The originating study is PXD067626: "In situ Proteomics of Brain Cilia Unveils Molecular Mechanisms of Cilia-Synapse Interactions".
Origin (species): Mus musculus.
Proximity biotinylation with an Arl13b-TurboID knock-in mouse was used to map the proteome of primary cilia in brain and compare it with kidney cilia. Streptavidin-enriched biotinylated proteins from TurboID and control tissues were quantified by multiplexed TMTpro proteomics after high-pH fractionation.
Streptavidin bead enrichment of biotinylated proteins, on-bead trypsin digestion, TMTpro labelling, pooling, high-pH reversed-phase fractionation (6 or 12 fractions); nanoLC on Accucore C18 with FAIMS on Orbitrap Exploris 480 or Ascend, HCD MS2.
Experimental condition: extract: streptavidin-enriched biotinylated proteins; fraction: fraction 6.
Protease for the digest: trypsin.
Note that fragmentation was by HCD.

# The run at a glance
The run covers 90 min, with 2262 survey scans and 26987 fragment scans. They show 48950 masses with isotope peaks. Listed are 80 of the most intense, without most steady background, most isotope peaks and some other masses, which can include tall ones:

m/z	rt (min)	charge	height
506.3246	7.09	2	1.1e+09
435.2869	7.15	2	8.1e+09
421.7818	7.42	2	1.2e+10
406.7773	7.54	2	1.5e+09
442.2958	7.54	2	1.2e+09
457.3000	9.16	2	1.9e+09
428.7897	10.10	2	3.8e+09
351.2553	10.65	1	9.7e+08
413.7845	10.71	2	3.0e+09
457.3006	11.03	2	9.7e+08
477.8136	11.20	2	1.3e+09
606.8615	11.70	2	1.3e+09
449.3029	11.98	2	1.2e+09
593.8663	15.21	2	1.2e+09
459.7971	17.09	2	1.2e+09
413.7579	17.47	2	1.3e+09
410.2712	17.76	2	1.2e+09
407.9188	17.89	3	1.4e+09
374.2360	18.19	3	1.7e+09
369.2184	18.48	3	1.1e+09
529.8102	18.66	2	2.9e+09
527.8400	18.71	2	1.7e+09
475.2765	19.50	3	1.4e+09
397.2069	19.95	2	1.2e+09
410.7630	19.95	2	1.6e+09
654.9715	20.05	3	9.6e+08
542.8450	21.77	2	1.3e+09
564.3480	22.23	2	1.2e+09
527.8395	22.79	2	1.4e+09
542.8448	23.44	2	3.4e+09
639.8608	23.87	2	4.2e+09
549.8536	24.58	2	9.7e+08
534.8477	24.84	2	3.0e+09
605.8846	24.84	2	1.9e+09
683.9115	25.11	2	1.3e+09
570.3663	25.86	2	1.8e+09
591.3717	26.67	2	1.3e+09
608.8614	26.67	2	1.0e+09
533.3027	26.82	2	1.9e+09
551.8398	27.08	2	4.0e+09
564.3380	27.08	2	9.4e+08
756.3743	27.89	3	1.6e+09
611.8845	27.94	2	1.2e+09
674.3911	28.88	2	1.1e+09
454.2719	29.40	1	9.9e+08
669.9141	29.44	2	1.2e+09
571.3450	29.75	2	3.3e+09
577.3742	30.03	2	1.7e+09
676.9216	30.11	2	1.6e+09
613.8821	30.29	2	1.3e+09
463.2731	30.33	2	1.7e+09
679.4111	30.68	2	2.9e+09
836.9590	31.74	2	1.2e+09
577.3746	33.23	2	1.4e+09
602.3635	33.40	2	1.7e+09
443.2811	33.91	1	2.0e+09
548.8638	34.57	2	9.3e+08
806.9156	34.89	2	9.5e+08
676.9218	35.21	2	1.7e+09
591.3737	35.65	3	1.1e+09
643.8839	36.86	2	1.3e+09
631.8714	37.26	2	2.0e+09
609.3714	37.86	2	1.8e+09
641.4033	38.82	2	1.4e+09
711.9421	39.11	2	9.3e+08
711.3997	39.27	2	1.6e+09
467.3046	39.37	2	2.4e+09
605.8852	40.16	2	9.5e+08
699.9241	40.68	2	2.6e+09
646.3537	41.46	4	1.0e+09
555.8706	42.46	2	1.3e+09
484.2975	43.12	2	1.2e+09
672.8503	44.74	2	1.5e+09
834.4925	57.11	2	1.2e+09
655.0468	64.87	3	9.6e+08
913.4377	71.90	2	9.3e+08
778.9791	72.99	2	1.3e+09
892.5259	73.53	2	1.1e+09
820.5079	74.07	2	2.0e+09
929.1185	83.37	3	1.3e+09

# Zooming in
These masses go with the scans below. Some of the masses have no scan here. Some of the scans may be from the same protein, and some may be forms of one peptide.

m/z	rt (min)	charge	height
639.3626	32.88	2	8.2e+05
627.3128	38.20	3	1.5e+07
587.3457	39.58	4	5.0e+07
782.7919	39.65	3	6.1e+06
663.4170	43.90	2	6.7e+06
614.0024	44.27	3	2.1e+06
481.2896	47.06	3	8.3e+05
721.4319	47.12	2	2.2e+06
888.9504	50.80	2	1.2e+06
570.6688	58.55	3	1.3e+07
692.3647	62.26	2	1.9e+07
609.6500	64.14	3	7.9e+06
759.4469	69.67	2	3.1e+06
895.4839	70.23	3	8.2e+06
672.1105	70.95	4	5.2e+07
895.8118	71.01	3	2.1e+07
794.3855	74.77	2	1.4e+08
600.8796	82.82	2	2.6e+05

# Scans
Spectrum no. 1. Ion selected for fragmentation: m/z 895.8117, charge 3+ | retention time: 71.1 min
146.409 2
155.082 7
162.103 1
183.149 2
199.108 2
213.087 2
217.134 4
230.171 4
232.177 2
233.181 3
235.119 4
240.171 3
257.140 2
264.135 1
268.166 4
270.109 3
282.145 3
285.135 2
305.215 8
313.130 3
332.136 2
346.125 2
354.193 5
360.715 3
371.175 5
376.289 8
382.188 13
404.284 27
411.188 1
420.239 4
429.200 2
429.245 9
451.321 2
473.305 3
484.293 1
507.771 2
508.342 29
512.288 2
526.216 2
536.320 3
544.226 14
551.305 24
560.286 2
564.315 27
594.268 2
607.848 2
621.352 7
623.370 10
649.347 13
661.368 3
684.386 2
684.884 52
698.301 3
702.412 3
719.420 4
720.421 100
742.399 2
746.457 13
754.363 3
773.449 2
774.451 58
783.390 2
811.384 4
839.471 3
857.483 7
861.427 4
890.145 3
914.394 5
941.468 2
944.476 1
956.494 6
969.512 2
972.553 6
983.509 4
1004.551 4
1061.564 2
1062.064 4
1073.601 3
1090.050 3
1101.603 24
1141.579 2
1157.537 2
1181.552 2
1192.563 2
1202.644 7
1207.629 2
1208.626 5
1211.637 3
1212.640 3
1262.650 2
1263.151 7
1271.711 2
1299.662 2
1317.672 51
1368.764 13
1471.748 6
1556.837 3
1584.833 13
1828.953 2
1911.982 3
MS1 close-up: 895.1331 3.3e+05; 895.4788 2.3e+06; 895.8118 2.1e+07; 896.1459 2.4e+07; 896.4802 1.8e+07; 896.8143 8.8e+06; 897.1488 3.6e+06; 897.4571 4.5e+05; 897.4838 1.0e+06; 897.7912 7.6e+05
Top candidate: [TMTpro]-VC[Carbamidomethyl]PLPTTEDPGLPFHPN[Deamidated]GK[TMTpro] [99%]
Interpreted peaks: int. PG 155.082; int. PT 199.108; int. DP 213.087; int. HP 235.119; int. FH-CO 257.140; int. PGL 268.166; int. DPG 270.109; int. FH 285.135; tag ion 305.215; int. TED 346.125; y4 2+ 360.715; int. C[Carbamidomethyl]PL 371.175; a1 376.289; int. PFH 382.188; b1 404.284; int. PTTE 429.200; y5 2+ 429.245; y1 451.321; y2 508.342; int. PGLPF 512.288; a2 536.320; int. PTTED 544.226; y7 2+ 551.305; b2 564.315; int. PFHPN[Deamidated] 594.268; y8 2+ 607.848; y3 623.370; int. PGLPFH 649.347; b3 661.368; y10 2+ 684.884; y4-H2O 702.412; y4 720.421; y11 2+ 742.399; a4 746.457; b4 774.451; y5 857.483; parent-NH3 3+ 890.145; y15 2+ 956.494; b6 972.553; b15 2+ 983.509; y6 1004.551; y17 2+ 1061.564; y17 2+ iso1 1062.064; b7 1073.601; y7 1101.603; y18 2+ 1141.579; b8 1202.644; y9 1271.711; b9-H2O 1299.662; b9 1317.672; y10 1368.764; b11 1471.748; a12 1556.837; b12 1584.833; b14 1828.953; y15 1911.982

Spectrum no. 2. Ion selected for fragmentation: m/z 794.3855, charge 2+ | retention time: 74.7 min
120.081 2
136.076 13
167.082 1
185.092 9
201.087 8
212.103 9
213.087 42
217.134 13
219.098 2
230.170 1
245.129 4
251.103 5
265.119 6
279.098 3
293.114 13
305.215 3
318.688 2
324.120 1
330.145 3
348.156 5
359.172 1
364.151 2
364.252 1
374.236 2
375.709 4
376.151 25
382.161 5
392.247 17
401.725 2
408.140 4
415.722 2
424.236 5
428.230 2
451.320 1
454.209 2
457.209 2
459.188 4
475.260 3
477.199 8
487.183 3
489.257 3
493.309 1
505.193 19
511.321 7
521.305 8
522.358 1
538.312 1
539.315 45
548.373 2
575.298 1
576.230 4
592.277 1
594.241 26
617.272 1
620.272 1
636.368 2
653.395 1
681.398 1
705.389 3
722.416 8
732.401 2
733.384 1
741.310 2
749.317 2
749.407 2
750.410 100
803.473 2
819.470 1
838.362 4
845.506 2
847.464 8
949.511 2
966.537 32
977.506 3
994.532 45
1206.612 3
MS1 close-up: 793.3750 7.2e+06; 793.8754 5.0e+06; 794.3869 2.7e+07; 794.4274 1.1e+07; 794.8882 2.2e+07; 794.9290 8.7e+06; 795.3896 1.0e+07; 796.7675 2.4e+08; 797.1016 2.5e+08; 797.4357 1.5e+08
Top candidate: [TMTpro]-SFPNPFPDYEA [99%]
Interpreted peaks: imm F 120.081; imm Y 136.076; int. PD-CO 185.092; y2-H2O 201.087; int. PN 212.103; int. PD 213.087; int. FP-CO 217.134; y2 219.098; int. FP 245.129; int. DY-CO 251.103; int. YE-CO 265.119; int. DY 279.098; int. YE 293.114; tag ion 305.215; int. FPN 359.172; y3-H2O 364.151; a1 364.252; int. PDY 376.151; y3 382.161; b1 392.247; int. DYE 408.140; int. PFPD 457.209; int. PDYE 505.193; a2 511.321; b2-H2O 521.305; b2 539.315; y5-H2O 576.230; y5 594.241; int. PFPDY 620.272; b3 636.368; a4 722.416; b4-H2O 732.401; b4-NH3 733.384; y6 741.310; int. PFPDYE 749.317; b4 750.410; a5 819.470; y7 838.362; b5 847.464; a6 966.537; b6-NH3 977.506; b6 994.532; b8 1206.612

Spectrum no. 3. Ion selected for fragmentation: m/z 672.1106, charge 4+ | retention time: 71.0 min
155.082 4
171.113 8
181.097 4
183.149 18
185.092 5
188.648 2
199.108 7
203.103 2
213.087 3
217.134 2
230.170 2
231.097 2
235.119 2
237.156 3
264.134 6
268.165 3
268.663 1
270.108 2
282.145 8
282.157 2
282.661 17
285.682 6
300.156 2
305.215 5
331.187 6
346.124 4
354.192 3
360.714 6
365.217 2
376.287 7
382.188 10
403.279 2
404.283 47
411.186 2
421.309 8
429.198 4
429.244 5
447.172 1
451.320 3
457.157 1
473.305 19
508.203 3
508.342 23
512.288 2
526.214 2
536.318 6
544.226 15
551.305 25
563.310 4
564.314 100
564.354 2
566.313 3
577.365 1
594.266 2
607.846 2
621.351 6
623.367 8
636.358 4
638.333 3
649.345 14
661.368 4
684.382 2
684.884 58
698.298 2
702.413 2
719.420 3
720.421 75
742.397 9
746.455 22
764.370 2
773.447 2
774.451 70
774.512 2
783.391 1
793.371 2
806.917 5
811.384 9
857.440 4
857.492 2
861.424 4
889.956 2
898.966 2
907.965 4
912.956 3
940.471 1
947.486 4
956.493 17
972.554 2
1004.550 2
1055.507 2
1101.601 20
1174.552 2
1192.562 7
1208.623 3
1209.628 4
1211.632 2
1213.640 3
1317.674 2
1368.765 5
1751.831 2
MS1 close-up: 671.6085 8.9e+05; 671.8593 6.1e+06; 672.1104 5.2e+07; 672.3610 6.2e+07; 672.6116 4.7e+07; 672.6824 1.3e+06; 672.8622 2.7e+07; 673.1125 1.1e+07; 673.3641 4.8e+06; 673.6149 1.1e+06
Same neutral mass as scan 1, in a different charge state and at about the same time. The peaks in common include scan 1's y6, y7, y7 2+, y8 2+, y10, y10 2+, y11 2+ and y15 2+.
Top candidate: [TMTpro]-VC[Carbamidomethyl]PLPTTEDPGLPFHPN[Deamidated]GK[TMTpro] [99%]
Interpreted peaks: int. PG 155.082; int. GL 171.113; int. PT-H2O 181.097; int. DP-CO 185.092; int. PT 199.108; int. TT 203.103; int. DP 213.087; int. TE 231.097; int. HP 235.119; int. PGL 268.165; int. DPG 270.108; int. PTT-H2O 282.145; int. PTT 300.156; tag ion 305.215; int. TED 346.124; y4 2+ 360.714; int. PGLP 365.217; a1 376.287; int. PFH 382.188; b1 404.283; int. PTTE 429.198; y5 2+ 429.244; int. TTED 447.172; y1 451.320; y2 508.342; int. PGLPF 512.288; a2 536.318; int. PTTED 544.226; y7 2+ 551.305; b2 564.314; int. PFHPN[Deamidated] 594.266; y8 2+ 607.846; y3 623.367; y9 2+ 636.358; int. PGLPFH 649.345; b3 661.368; y10 2+ 684.884; y4-H2O 702.413; y4 720.421; y11 2+ 742.397; a4 746.455; b4 774.451; y12 2+ 806.917; y13 2+ 857.440; y14-H2O 2+ 898.966; y14 2+ 907.965; y15-H2O 2+ 947.486; y15 2+ 956.493; b6 972.554; y6 1004.550; y7 1101.601; b9 1317.674; y10 1368.765

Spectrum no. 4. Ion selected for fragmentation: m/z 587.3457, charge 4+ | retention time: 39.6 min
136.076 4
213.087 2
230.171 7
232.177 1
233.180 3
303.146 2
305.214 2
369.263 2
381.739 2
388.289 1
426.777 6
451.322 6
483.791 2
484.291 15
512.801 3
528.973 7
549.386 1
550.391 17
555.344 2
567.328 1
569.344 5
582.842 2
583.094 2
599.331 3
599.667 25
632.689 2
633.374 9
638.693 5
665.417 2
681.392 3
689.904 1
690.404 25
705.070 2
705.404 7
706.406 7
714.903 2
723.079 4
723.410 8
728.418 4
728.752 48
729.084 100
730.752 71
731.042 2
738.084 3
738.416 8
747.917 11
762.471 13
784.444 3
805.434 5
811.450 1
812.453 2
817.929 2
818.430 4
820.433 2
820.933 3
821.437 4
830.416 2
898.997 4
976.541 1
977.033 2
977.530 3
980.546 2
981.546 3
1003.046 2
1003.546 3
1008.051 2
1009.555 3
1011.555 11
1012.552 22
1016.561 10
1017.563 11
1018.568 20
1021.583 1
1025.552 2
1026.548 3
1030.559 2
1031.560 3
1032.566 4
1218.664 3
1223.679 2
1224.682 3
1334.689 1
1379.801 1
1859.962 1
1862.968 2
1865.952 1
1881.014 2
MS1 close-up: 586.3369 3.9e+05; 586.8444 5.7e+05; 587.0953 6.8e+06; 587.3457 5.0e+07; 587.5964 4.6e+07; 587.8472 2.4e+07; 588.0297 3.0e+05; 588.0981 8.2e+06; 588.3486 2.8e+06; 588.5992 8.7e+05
Top candidate: [TMTpro]-K[TMTpro]DDGLQYRPDVK[TMTpro] [99%]
Interpreted peaks: imm Y 136.076; tag ion 305.214; b1 2+ 369.263; y4 2+ 381.739; b2 2+ 426.777; y1 451.322; b3 2+ 484.291; b4 2+ 512.801; b8 3+ 528.973; y2 550.391; b5 2+ 569.344; parent-H2O 4+ 582.842; parent-NH3 4+ 583.094; b10 3+ 599.667; b11 3+ 632.689; b6 2+ 633.374; y3 665.417; y9 2+ 690.404; b7 2+ 714.903; y10 2+ 747.917; y4 762.471; b8-NH3 2+ 784.444; y11 2+ 805.434; b10 2+ 898.997; y9 1379.801

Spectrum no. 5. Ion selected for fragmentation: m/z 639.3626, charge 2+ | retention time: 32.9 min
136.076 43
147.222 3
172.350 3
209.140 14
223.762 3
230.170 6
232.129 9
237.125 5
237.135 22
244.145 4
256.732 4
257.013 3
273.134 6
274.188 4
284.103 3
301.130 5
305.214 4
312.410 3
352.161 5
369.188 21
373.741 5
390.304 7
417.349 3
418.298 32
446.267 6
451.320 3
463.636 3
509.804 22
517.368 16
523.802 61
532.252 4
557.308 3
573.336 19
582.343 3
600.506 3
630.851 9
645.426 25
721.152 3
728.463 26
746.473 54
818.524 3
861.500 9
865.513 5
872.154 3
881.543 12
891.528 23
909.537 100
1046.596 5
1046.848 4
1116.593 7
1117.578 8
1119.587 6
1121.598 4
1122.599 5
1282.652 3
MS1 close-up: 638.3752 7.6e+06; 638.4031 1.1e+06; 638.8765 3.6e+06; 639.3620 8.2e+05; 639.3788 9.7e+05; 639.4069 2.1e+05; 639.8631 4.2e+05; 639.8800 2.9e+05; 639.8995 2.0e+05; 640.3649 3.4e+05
Top candidate: [TMTpro]-IVQTYHVN [99%]
Interpreted peaks: imm Y 136.076; int. HV-CO 209.140; y2 232.129; int. HV 237.135; int. YH-CO 273.134; int. YH 301.130; tag ion 305.214; y3-NH3 352.161; y3 369.188; a1 390.304; b1 418.298; b2 517.368; b6 2+ 523.802; y4 532.252; b7 2+ 573.336; parent-NH3 2+ 630.851; b3 645.426; b4-H2O 728.463; b4 746.473; a5 881.543; b5-H2O 891.528; b5 909.537; b6 1046.596

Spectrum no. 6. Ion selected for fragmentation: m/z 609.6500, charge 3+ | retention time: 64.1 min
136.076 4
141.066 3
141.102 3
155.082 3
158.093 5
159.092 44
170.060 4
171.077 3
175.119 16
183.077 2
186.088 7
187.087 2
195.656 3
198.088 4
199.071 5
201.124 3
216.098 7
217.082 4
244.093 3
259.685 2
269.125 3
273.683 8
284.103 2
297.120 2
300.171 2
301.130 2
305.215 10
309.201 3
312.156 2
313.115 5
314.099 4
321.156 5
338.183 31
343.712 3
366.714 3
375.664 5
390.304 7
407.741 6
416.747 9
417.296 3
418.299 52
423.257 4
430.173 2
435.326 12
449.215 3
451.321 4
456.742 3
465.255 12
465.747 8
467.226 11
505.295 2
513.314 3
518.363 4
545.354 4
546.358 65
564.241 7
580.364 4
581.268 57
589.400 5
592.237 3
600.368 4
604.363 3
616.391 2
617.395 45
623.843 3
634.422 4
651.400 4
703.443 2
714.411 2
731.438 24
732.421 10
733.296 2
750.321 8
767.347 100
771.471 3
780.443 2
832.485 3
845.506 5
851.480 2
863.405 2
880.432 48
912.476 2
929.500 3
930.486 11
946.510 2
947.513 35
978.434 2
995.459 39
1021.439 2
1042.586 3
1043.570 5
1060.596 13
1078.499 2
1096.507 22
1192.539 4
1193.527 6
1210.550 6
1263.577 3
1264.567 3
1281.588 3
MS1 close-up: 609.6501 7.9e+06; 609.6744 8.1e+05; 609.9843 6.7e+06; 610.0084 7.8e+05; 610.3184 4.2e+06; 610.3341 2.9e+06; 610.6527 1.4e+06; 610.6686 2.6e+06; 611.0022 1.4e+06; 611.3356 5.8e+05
Top candidate: [TMTpro]-LQANTDLWNEYR [99%]
Interpreted peaks: imm Y 136.076; y1-NH3 158.093; imm W 159.092; y1 175.119; int. AN 186.088; int. NT-H2O 198.088; int. TD-H2O 199.071; int. NT 216.098; int. TD 217.082; int. NE 244.093; int. LW 300.171; int. WN 301.130; tag ion 305.215; y2-NH3 321.156; y2 338.183; y5-NH3 2+ 375.664; a1 390.304; b1 418.299; int. WNE 430.173; y3-H2O 449.215; y3 467.226; a2 518.363; b2 546.358; y4-NH3 564.241; y4 581.268; a3 589.400; b3-NH3 600.368; b3 617.395; a4 703.443; b4-NH3 714.411; b4 731.438; y5-NH3 750.321; y5 767.347; b5 832.485; y6-NH3 863.405; y6 880.432; b6-H2O 929.500; b6-NH3 930.486; b6 947.513; y7-NH3 978.434; y7 995.459; b7-H2O 1042.586; b7-NH3 1043.570; b7 1060.596; y8-H2O 1078.499; y8 1096.507; y9-H2O 1192.539; y9-NH3 1193.527; y9 1210.550; y10-H2O 1263.577; y10-NH3 1264.567; y10 1281.588

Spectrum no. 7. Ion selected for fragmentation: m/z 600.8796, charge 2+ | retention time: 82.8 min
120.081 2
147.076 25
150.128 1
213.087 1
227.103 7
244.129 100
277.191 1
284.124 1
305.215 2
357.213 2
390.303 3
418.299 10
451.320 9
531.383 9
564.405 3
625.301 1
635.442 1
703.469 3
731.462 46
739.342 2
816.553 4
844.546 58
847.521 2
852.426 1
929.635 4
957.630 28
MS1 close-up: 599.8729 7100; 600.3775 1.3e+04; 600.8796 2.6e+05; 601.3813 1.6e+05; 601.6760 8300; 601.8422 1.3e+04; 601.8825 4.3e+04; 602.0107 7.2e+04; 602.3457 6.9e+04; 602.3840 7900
Top candidate: [TMTpro]-ILAELLPQ [99%]
Interpreted peaks: y1 147.076; y2-NH3 227.103; y2 244.129; tag ion 305.215; y3 357.213; a1 390.303; b1 418.299; b2 531.383; a4 703.469; b4 731.462; a5 816.553; b5 844.546; a6 929.635; b6 957.630

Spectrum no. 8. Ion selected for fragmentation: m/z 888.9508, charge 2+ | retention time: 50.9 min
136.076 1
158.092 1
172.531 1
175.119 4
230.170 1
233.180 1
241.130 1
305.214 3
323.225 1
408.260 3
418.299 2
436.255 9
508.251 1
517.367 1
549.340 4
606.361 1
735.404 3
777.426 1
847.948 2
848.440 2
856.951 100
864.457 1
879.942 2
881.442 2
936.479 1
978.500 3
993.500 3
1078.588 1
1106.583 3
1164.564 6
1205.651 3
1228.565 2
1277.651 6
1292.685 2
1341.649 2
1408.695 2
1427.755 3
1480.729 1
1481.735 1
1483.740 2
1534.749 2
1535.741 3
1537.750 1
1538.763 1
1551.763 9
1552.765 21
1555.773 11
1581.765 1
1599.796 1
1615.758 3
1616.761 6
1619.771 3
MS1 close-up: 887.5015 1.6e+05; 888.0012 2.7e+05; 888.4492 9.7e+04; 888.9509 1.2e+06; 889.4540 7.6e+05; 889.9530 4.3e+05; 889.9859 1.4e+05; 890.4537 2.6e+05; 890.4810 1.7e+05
Top candidate: [TMTpro]-MIGENSGLVSYM[Oxidation]R [99%]
Interpreted peaks: imm Y 136.076; y1-NH3 158.092; y1 175.119; tag ion 305.214; a1 408.260; b1 436.255; y4-CH4SO 508.251; b2 549.340; b3 606.361; b4 735.404; y7-CH4SO 777.426; parent-CH4SO 2+ 856.951; y8-CH4SO 864.457; parent-H2O 2+ 879.942; b6 936.479; y9-CH4SO 978.500; b7 993.500; a8 1078.588; b8 1106.583; y11-CH4SO 1164.564; b9 1205.651; y11 1228.565; y12-CH4SO 1277.651; b10 1292.685; y12 1341.649

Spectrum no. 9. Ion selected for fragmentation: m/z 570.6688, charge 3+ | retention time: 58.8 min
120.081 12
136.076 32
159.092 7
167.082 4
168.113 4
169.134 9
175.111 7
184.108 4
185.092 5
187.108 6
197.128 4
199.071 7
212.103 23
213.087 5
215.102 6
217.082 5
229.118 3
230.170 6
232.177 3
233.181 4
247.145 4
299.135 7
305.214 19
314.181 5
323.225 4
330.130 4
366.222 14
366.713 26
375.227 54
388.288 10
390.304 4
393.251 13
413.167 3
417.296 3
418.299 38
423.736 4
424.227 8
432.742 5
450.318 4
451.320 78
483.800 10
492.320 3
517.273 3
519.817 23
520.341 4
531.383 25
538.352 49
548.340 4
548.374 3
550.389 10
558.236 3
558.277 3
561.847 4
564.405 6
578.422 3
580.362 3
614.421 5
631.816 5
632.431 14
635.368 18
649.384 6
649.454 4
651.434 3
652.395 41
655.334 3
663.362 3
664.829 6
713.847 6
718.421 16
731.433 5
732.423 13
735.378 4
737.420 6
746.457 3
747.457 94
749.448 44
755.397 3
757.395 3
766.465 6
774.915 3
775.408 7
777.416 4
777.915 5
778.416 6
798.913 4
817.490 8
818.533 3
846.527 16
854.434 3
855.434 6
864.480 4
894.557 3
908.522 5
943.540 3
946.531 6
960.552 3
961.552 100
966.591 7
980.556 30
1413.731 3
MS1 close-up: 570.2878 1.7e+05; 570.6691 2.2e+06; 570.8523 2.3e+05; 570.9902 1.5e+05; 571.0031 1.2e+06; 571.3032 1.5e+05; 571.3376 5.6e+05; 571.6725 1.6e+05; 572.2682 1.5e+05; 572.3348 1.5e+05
Top candidate: [TMTpro]-ILTDVDPNSK[TMTpro] [99%]
Interpreted peaks: int. PN-CO 184.108; int. DP-CO 185.092; int. DV-CO 187.108; int. TD-H2O 199.071; int. PN 212.103; int. DP 213.087; int. DV 215.102; int. TD 217.082; int. PNS 299.135; tag ion 305.214; int. DVD 330.130; y4-H2O 2+ 366.222; y4-NH3 2+ 366.713; y4 2+ 375.227; a1 390.304; b1 418.299; y5-H2O 2+ 423.736; y5-NH3 2+ 424.227; y5 2+ 432.742; y1 451.320; y2-H2O 520.341; b2 531.383; y2 538.352; b3-H2O 614.421; b3 632.431; y3-NH3 635.368; y3 652.395; y4-H2O 731.433; y4-NH3 732.423; b4 747.457; y4 749.448; a5 818.533; b5 846.527; y5 864.480; b6-H2O 943.540; b6 961.552

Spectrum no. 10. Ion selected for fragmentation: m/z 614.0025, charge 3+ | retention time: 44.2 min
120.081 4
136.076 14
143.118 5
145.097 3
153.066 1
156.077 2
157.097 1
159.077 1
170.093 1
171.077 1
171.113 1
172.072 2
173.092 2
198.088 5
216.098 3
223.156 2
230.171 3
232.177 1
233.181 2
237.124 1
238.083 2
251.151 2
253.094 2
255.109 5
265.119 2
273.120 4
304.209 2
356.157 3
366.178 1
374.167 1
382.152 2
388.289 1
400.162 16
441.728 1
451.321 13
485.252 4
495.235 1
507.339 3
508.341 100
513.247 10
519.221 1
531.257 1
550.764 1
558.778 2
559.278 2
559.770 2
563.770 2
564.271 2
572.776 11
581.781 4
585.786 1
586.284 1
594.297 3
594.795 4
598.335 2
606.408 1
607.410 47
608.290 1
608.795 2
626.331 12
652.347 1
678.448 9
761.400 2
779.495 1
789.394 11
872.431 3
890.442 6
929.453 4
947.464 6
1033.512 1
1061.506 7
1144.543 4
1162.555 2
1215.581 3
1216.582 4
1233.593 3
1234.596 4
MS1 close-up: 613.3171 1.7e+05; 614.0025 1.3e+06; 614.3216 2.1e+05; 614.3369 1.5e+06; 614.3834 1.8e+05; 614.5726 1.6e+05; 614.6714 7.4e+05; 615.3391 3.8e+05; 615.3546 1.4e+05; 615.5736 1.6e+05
Top candidate: FDHILYTGNTAVGK[TMTpro] [99%]
Interpreted peaks: imm F 120.081; imm Y 136.076; int. AV-CO 143.118; int. TA-CO 145.097; int. VG 157.097; int. TG 159.077; int. AV 171.113; int. GN 172.072; int. TA 173.092; int. NT-H2O 198.088; int. NT 216.098; int. HI-CO 223.156; int. YT-CO 237.124; int. HI 251.151; int. DH 253.094; int. TGN-H2O 255.109; int. YT 265.119; int. TGN 273.120; y3 2+ 304.209; int. DHI 366.178; int. TGNT 374.167; b3-H2O 382.152; b3 400.162; y1 451.321; a4 485.252; b4-H2O 495.235; y2 508.341; b4 513.247; b9 2+ 531.257; b10-H2O 2+ 572.776; b10 2+ 581.781; a5 598.335; y3 607.410; b11-H2O 2+ 608.290; b11-H2O 2+ iso1 608.795; b5 626.331; y4 678.448; a6 761.400; y5 779.495; b6 789.394; b7-H2O 872.431; b7 890.442; b8-H2O 929.453; b8 947.464; a9 1033.512; b9 1061.506; b10-H2O 1144.543; b10 1162.555; b11-H2O 1215.581; b11-H2O iso1 1216.582; b11 1233.593; b11 iso1 1234.596

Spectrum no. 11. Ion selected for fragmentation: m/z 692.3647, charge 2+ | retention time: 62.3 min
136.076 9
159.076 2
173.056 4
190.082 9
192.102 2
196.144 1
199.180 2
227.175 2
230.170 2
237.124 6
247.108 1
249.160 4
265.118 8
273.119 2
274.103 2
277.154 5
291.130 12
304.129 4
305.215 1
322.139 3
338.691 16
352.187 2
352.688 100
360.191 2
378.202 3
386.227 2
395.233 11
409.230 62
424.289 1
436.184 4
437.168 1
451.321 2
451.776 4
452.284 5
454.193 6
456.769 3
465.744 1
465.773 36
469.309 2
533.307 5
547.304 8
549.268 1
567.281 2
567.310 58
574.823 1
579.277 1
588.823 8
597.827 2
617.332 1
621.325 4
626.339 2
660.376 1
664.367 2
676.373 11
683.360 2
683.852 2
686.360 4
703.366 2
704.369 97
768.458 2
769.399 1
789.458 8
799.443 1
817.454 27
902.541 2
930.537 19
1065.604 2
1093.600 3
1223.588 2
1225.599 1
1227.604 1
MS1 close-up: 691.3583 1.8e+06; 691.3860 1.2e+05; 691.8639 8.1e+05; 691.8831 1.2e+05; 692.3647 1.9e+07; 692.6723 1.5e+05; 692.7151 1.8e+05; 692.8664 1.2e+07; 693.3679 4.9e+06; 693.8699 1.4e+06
Top candidate: [TMTpro]-FDHILYTGN [99%]
Interpreted peaks: imm Y 136.076; int. TG 159.076; y2-NH3 173.056; y2 190.082; int. IL-CO 199.180; int. IL 227.175; int. YT-CO 237.124; int. YT-H2O 247.108; int. LY-CO 249.160; int. YT 265.118; y3-H2O 273.119; y3-NH3 274.103; int. LY 277.154; y3 291.130; int. YTG-H2O 304.129; tag ion 305.215; int. YTG 322.139; int. LYT-H2O 360.191; int. LYT 378.202; b4 2+ 409.230; a1 424.289; y4-H2O 436.184; y4-NH3 437.168; b1 452.284; y4 454.193; b5-H2O 2+ 456.769; b5 2+ 465.773; b6 2+ 547.304; y5-H2O 549.268; y5 567.281; b2 567.310; b7-H2O 2+ 588.823; b7 2+ 597.827; b8-H2O 2+ 617.332; b8 2+ 626.339; a3 676.373; parent-H2O 2+ 683.360; parent-NH3 2+ 683.852; b3-H2O 686.360; b3 704.369; a4 789.458; b4-H2O 799.443; b4 817.454; a5 902.541; b5 930.537; a6 1065.604; b6 1093.600

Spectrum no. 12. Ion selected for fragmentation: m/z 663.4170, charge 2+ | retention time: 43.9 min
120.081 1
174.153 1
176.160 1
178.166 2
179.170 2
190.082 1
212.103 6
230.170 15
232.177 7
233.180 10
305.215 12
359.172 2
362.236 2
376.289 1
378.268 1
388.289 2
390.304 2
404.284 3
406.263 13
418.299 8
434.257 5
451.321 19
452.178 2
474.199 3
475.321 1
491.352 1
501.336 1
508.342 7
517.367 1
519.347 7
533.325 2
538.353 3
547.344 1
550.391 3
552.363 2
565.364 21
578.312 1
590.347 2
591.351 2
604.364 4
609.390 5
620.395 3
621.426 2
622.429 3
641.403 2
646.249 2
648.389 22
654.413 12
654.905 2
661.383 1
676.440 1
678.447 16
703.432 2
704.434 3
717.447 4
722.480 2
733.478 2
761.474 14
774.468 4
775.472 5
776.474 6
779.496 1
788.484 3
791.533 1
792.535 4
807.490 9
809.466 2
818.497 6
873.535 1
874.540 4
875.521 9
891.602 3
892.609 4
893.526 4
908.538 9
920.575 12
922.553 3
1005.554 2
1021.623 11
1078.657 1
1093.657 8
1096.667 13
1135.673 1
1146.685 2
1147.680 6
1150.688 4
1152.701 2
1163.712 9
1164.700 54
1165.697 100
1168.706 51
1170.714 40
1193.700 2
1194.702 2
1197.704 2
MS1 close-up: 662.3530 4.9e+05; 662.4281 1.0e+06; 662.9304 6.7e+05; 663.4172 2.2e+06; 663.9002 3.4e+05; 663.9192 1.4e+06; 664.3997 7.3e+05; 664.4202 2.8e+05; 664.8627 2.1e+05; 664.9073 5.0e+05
Top candidate: [TMTpro]-TLELGGK[TMTpro] [99%]
Interpreted peaks: tag ion 305.215; a1 378.268; b1 406.263; y1 451.321; a2 491.352; b2-H2O 501.336; y2 508.342; b2 519.347; y3 565.364; a3 620.395; b3 648.389; parent-H2O 2+ 654.413; parent-NH3 2+ 654.905; y4 678.447; a4 733.478; b4 761.474; y5 807.490; b5 818.497; b6 875.521; y6 920.575

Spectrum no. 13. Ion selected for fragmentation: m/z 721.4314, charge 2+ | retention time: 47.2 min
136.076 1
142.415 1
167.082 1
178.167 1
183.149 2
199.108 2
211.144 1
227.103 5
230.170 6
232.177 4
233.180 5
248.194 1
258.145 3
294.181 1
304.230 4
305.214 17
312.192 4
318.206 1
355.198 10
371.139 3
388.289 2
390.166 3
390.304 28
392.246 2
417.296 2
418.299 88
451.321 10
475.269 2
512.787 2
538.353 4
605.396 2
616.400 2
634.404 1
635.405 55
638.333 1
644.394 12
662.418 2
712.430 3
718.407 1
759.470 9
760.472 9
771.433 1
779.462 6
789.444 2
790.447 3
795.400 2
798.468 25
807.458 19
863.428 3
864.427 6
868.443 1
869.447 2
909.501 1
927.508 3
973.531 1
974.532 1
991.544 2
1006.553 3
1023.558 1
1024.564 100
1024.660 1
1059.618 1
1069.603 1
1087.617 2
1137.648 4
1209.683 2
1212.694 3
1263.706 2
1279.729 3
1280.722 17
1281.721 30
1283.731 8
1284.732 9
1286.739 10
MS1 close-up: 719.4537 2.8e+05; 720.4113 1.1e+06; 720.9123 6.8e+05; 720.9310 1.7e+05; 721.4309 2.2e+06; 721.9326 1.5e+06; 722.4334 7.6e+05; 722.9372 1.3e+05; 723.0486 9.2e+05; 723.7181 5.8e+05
Top candidate: [TMTpro]-LPEYPSK[TMTpro] [99%]
Interpreted peaks: imm Y 136.076; int. PE-CO 199.108; int. PE 227.103; tag ion 305.214; int. PEY 390.166; a1 390.304; b1 418.299; y1 451.321; y6 2+ 512.787; y2 538.353; a3 616.400; y3 635.405; b3 644.394; parent-H2O 2+ 712.430; a4 779.462; b4-H2O 789.444; y4 798.468; b4 807.458; y5-H2O 909.501; y5 927.508; b6-H2O 973.531; b6-H2O iso1 974.532; b6 991.544; y6-H2O 1006.553; y6 1024.564

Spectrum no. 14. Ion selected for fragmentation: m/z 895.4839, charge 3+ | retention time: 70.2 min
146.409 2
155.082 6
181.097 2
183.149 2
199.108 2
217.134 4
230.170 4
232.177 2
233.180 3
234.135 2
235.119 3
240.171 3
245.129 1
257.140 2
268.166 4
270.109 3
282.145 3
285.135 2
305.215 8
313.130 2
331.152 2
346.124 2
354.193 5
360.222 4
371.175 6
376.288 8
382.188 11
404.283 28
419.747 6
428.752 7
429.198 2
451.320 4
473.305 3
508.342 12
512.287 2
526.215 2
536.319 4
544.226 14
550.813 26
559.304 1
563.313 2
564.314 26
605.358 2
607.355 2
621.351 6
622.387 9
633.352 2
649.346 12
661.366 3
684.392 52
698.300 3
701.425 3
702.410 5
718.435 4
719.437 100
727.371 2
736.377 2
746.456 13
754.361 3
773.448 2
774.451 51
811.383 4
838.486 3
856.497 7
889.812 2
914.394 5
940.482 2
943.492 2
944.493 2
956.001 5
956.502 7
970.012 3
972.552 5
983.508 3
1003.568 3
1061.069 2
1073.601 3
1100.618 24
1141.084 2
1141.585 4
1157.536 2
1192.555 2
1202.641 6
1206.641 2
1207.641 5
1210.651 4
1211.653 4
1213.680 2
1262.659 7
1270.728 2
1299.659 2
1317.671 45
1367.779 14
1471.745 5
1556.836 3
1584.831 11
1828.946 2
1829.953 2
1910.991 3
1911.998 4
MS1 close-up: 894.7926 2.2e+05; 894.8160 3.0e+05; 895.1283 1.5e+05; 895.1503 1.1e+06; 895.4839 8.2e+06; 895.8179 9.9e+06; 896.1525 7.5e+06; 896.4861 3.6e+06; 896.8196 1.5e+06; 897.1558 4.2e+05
Compared with scan 1, the neutral mass is about 0.98 Da lighter. Shared peaks include that scan's b8, b9, b11, b12, b14, b15 2+, y1 and y2. Shifted by that mass, divided by the ion's charge: that scan's y3 to 622.387, y4 to 719.437, y4 2+ to 360.222, y5 to 856.497, y5 2+ to 428.752.
Top candidate: [TMTpro]-VC[Carbamidomethyl]PLPTTEDPGLPFHPNGK[TMTpro] [99%]
Interpreted peaks: int. PG 155.082; int. PT-H2O 181.097; int. PT 199.108; int. PF-CO 217.134; int. HP 235.119; int. PF 245.129; int. FH-CO 257.140; int. PGL 268.166; int. DPG 270.109; int. FH 285.135; tag ion 305.215; int. TED 346.124; y4 2+ 360.222; int. C[Carbamidomethyl]PL 371.175; a1 376.288; int. PFH 382.188; b1 404.283; y5 2+ 428.752; int. PTTE 429.198; y1 451.320; y2 508.342; int. PGLPF 512.287; a2 536.319; int. PTTED 544.226; y7 2+ 550.813; b2 564.314; y3-NH3 605.358; y8 2+ 607.355; y3 622.387; int. PGLPFH 649.346; b3 661.366; y10 2+ 684.392; y4-H2O 701.425; y4-NH3 702.410; y4 719.437; a4 746.456; b4 774.451; y5 856.497; parent-NH3 3+ 889.812; y15 2+ 956.001; y15 2+ iso1 956.502; b6 972.552; b15 2+ 983.508; y6 1003.568; y17 2+ 1061.069; b7 1073.601; y7 1100.618; y18 2+ 1141.084; y18 2+ iso1 1141.585; b8 1202.641; y9 1270.728; b9-H2O 1299.659; b9 1317.671; y10 1367.779; b11 1471.745; a12 1556.836; b12 1584.831; b14 1828.946; b14 iso1 1829.953; y15 1910.991; y15 iso1 1911.998

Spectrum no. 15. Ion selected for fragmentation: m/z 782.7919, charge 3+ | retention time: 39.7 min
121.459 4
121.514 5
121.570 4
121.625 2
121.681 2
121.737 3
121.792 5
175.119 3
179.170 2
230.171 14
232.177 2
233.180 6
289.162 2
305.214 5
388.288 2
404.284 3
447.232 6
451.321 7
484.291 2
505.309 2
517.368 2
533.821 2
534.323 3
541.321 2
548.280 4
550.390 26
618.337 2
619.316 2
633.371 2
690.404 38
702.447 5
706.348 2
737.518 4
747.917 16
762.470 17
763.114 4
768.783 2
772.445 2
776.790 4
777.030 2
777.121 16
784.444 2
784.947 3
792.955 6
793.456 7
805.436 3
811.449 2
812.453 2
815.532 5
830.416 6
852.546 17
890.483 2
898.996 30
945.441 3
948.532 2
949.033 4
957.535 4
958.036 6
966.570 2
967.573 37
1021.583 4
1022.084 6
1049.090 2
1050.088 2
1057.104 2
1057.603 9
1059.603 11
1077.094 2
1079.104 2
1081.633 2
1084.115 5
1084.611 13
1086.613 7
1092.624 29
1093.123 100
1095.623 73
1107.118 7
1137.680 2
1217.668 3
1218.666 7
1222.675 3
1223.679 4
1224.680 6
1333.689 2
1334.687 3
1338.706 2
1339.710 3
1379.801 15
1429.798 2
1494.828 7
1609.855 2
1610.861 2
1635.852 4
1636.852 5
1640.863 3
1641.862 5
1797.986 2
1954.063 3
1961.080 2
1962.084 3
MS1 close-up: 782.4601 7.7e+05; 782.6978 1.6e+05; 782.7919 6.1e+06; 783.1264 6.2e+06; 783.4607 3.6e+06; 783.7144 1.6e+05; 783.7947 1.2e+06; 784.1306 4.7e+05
The same neutral mass as scan 4, in a different charge state and at about the same time. Shared peaks include that scan's b10 2+, y1, y2, y4, y9, y9 2+, y10 2+ and y11 2+.
Top candidate: [TMTpro]-K[TMTpro]DDGLQYRPDVK[TMTpro] [99%]
Interpreted peaks: tag ion 305.214; y1 451.321; b3 2+ 484.291; y6 2+ 541.321; y2 550.390; b6 2+ 633.371; y9 2+ 690.404; b1 737.518; y10 2+ 747.917; y4 762.470; parent-H2O 3+ 776.790; parent-NH3 3+ 777.121; b8-NH3 2+ 784.444; b8-NH3 2+ iso1 784.947; b8 2+ 792.955; b8 2+ iso1 793.456; y11 2+ 805.436; b2 852.546; b10-NH3 2+ 890.483; b10 2+ 898.996; b11 2+ 948.532; b11 2+ iso1 949.033; b3 967.573; y6 1081.633; b5 1137.680; y9 1379.801; y10 1494.828; y11 1609.855; y11 iso1 1610.861

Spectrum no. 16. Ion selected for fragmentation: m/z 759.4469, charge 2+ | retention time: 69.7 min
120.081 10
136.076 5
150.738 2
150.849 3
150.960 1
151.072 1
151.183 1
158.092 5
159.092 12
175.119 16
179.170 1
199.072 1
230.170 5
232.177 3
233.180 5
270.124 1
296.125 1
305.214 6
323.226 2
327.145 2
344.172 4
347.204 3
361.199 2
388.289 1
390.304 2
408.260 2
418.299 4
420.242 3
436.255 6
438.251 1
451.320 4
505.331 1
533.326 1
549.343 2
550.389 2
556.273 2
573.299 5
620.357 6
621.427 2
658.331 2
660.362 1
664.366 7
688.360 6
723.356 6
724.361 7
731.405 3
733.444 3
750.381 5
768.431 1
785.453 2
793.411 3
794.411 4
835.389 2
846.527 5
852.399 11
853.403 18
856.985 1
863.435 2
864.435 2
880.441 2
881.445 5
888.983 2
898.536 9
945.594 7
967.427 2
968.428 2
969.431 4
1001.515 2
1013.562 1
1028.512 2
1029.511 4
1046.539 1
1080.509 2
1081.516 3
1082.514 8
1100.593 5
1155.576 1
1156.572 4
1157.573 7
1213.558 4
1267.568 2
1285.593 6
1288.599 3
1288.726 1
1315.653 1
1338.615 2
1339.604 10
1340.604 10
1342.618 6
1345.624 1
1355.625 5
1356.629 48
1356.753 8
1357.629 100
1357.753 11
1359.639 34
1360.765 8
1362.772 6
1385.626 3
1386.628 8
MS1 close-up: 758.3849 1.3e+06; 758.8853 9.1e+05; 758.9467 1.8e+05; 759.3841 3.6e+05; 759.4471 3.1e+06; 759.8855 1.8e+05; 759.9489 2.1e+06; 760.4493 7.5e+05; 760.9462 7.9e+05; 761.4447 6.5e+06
Top candidate: [TMTpro]-LSDILVPETAR [90%]
Interpreted peaks: y1-NH3 158.092; y1 175.119; tag ion 305.214; y3 347.204; a1 390.304; b1 418.299; b2 505.331; y5-NH3 556.273; y5 573.299; b3 620.357; b4 733.444; y7-NH3 768.431; y7 785.453; b5 846.527; y8 898.536; b6 945.594; y9 1013.562; y10 1100.593

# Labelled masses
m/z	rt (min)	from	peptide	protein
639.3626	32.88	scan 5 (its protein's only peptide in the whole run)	[TMTpro]-IVQTYHVN	Actn1 (rests on one peptide)
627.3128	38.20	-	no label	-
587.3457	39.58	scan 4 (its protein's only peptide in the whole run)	[TMTpro]-K[TMTpro]DDGLQYRPDVK[TMTpro]	Tmeff1 (rests on one peptide)
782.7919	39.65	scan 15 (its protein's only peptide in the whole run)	[TMTpro]-K[TMTpro]DDGLQYRPDVK[TMTpro]	Tmeff1 (rests on one peptide)
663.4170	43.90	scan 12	[TMTpro]-TLELGGK[TMTpro]	Aldh3a2 (or a close relative)
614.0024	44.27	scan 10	FDHILYTGNTAVGK[TMTpro]	Aldh3a2
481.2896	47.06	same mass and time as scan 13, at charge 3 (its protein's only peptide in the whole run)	[TMTpro]-LPEYPSK[TMTpro]	Hace1 (rests on one peptide)
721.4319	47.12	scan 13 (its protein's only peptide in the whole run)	[TMTpro]-LPEYPSK[TMTpro]	Hace1 (rests on one peptide)
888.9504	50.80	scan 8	[TMTpro]-MIGENSGLVSYM[Oxidation]R	Epm2aip1
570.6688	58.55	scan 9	[TMTpro]-ILTDVDPNSK[TMTpro]	Aldh3a2
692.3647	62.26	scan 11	[TMTpro]-FDHILYTGN	Aldh3a2
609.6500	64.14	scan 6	[TMTpro]-LQANTDLWNEYR	Epm2aip1
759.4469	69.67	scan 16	[TMTpro]-LSDILVPETAR	Lancl2
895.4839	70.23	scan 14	[TMTpro]-VC[Carbamidomethyl]PLPTTEDPGLPFHPNGK[TMTpro]	Lancl2
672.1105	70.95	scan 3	[TMTpro]-VC[Carbamidomethyl]PLPTTEDPGLPFHPN[Deamidated]GK[TMTpro]	Lancl2
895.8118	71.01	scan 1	[TMTpro]-VC[Carbamidomethyl]PLPTTEDPGLPFHPN[Deamidated]GK[TMTpro]	Lancl2
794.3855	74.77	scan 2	[TMTpro]-SFPNPFPDYEA	Lancl2
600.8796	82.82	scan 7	[TMTpro]-ILAELLPQ	Aldh3a2

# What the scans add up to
- Scans 1, 2, 3, 14 and 16: 3 peptides of LanC-like protein 2 (Lancl2, Q9JJK2). These scans cover residues 22-32, 50-68 and 428-438 of its 450 residues.
- Scans 6 and 8: 2 peptides of EPM2A-interacting protein 1 (Epm2aip1, Q8VEH5). These scans cover residues 253-265 and 511-522 of its 606 residues.
- Scans 7, 9, 10, 11 and 12: 5 peptides of Aldehyde dehydrogenase family 3 member A2 (Aldh3a2, P47740). These scans cover residues 146-153, 178-191, 205-211 and 317-326 of its 484 residues. 1 of the peptides could also come from a close relative.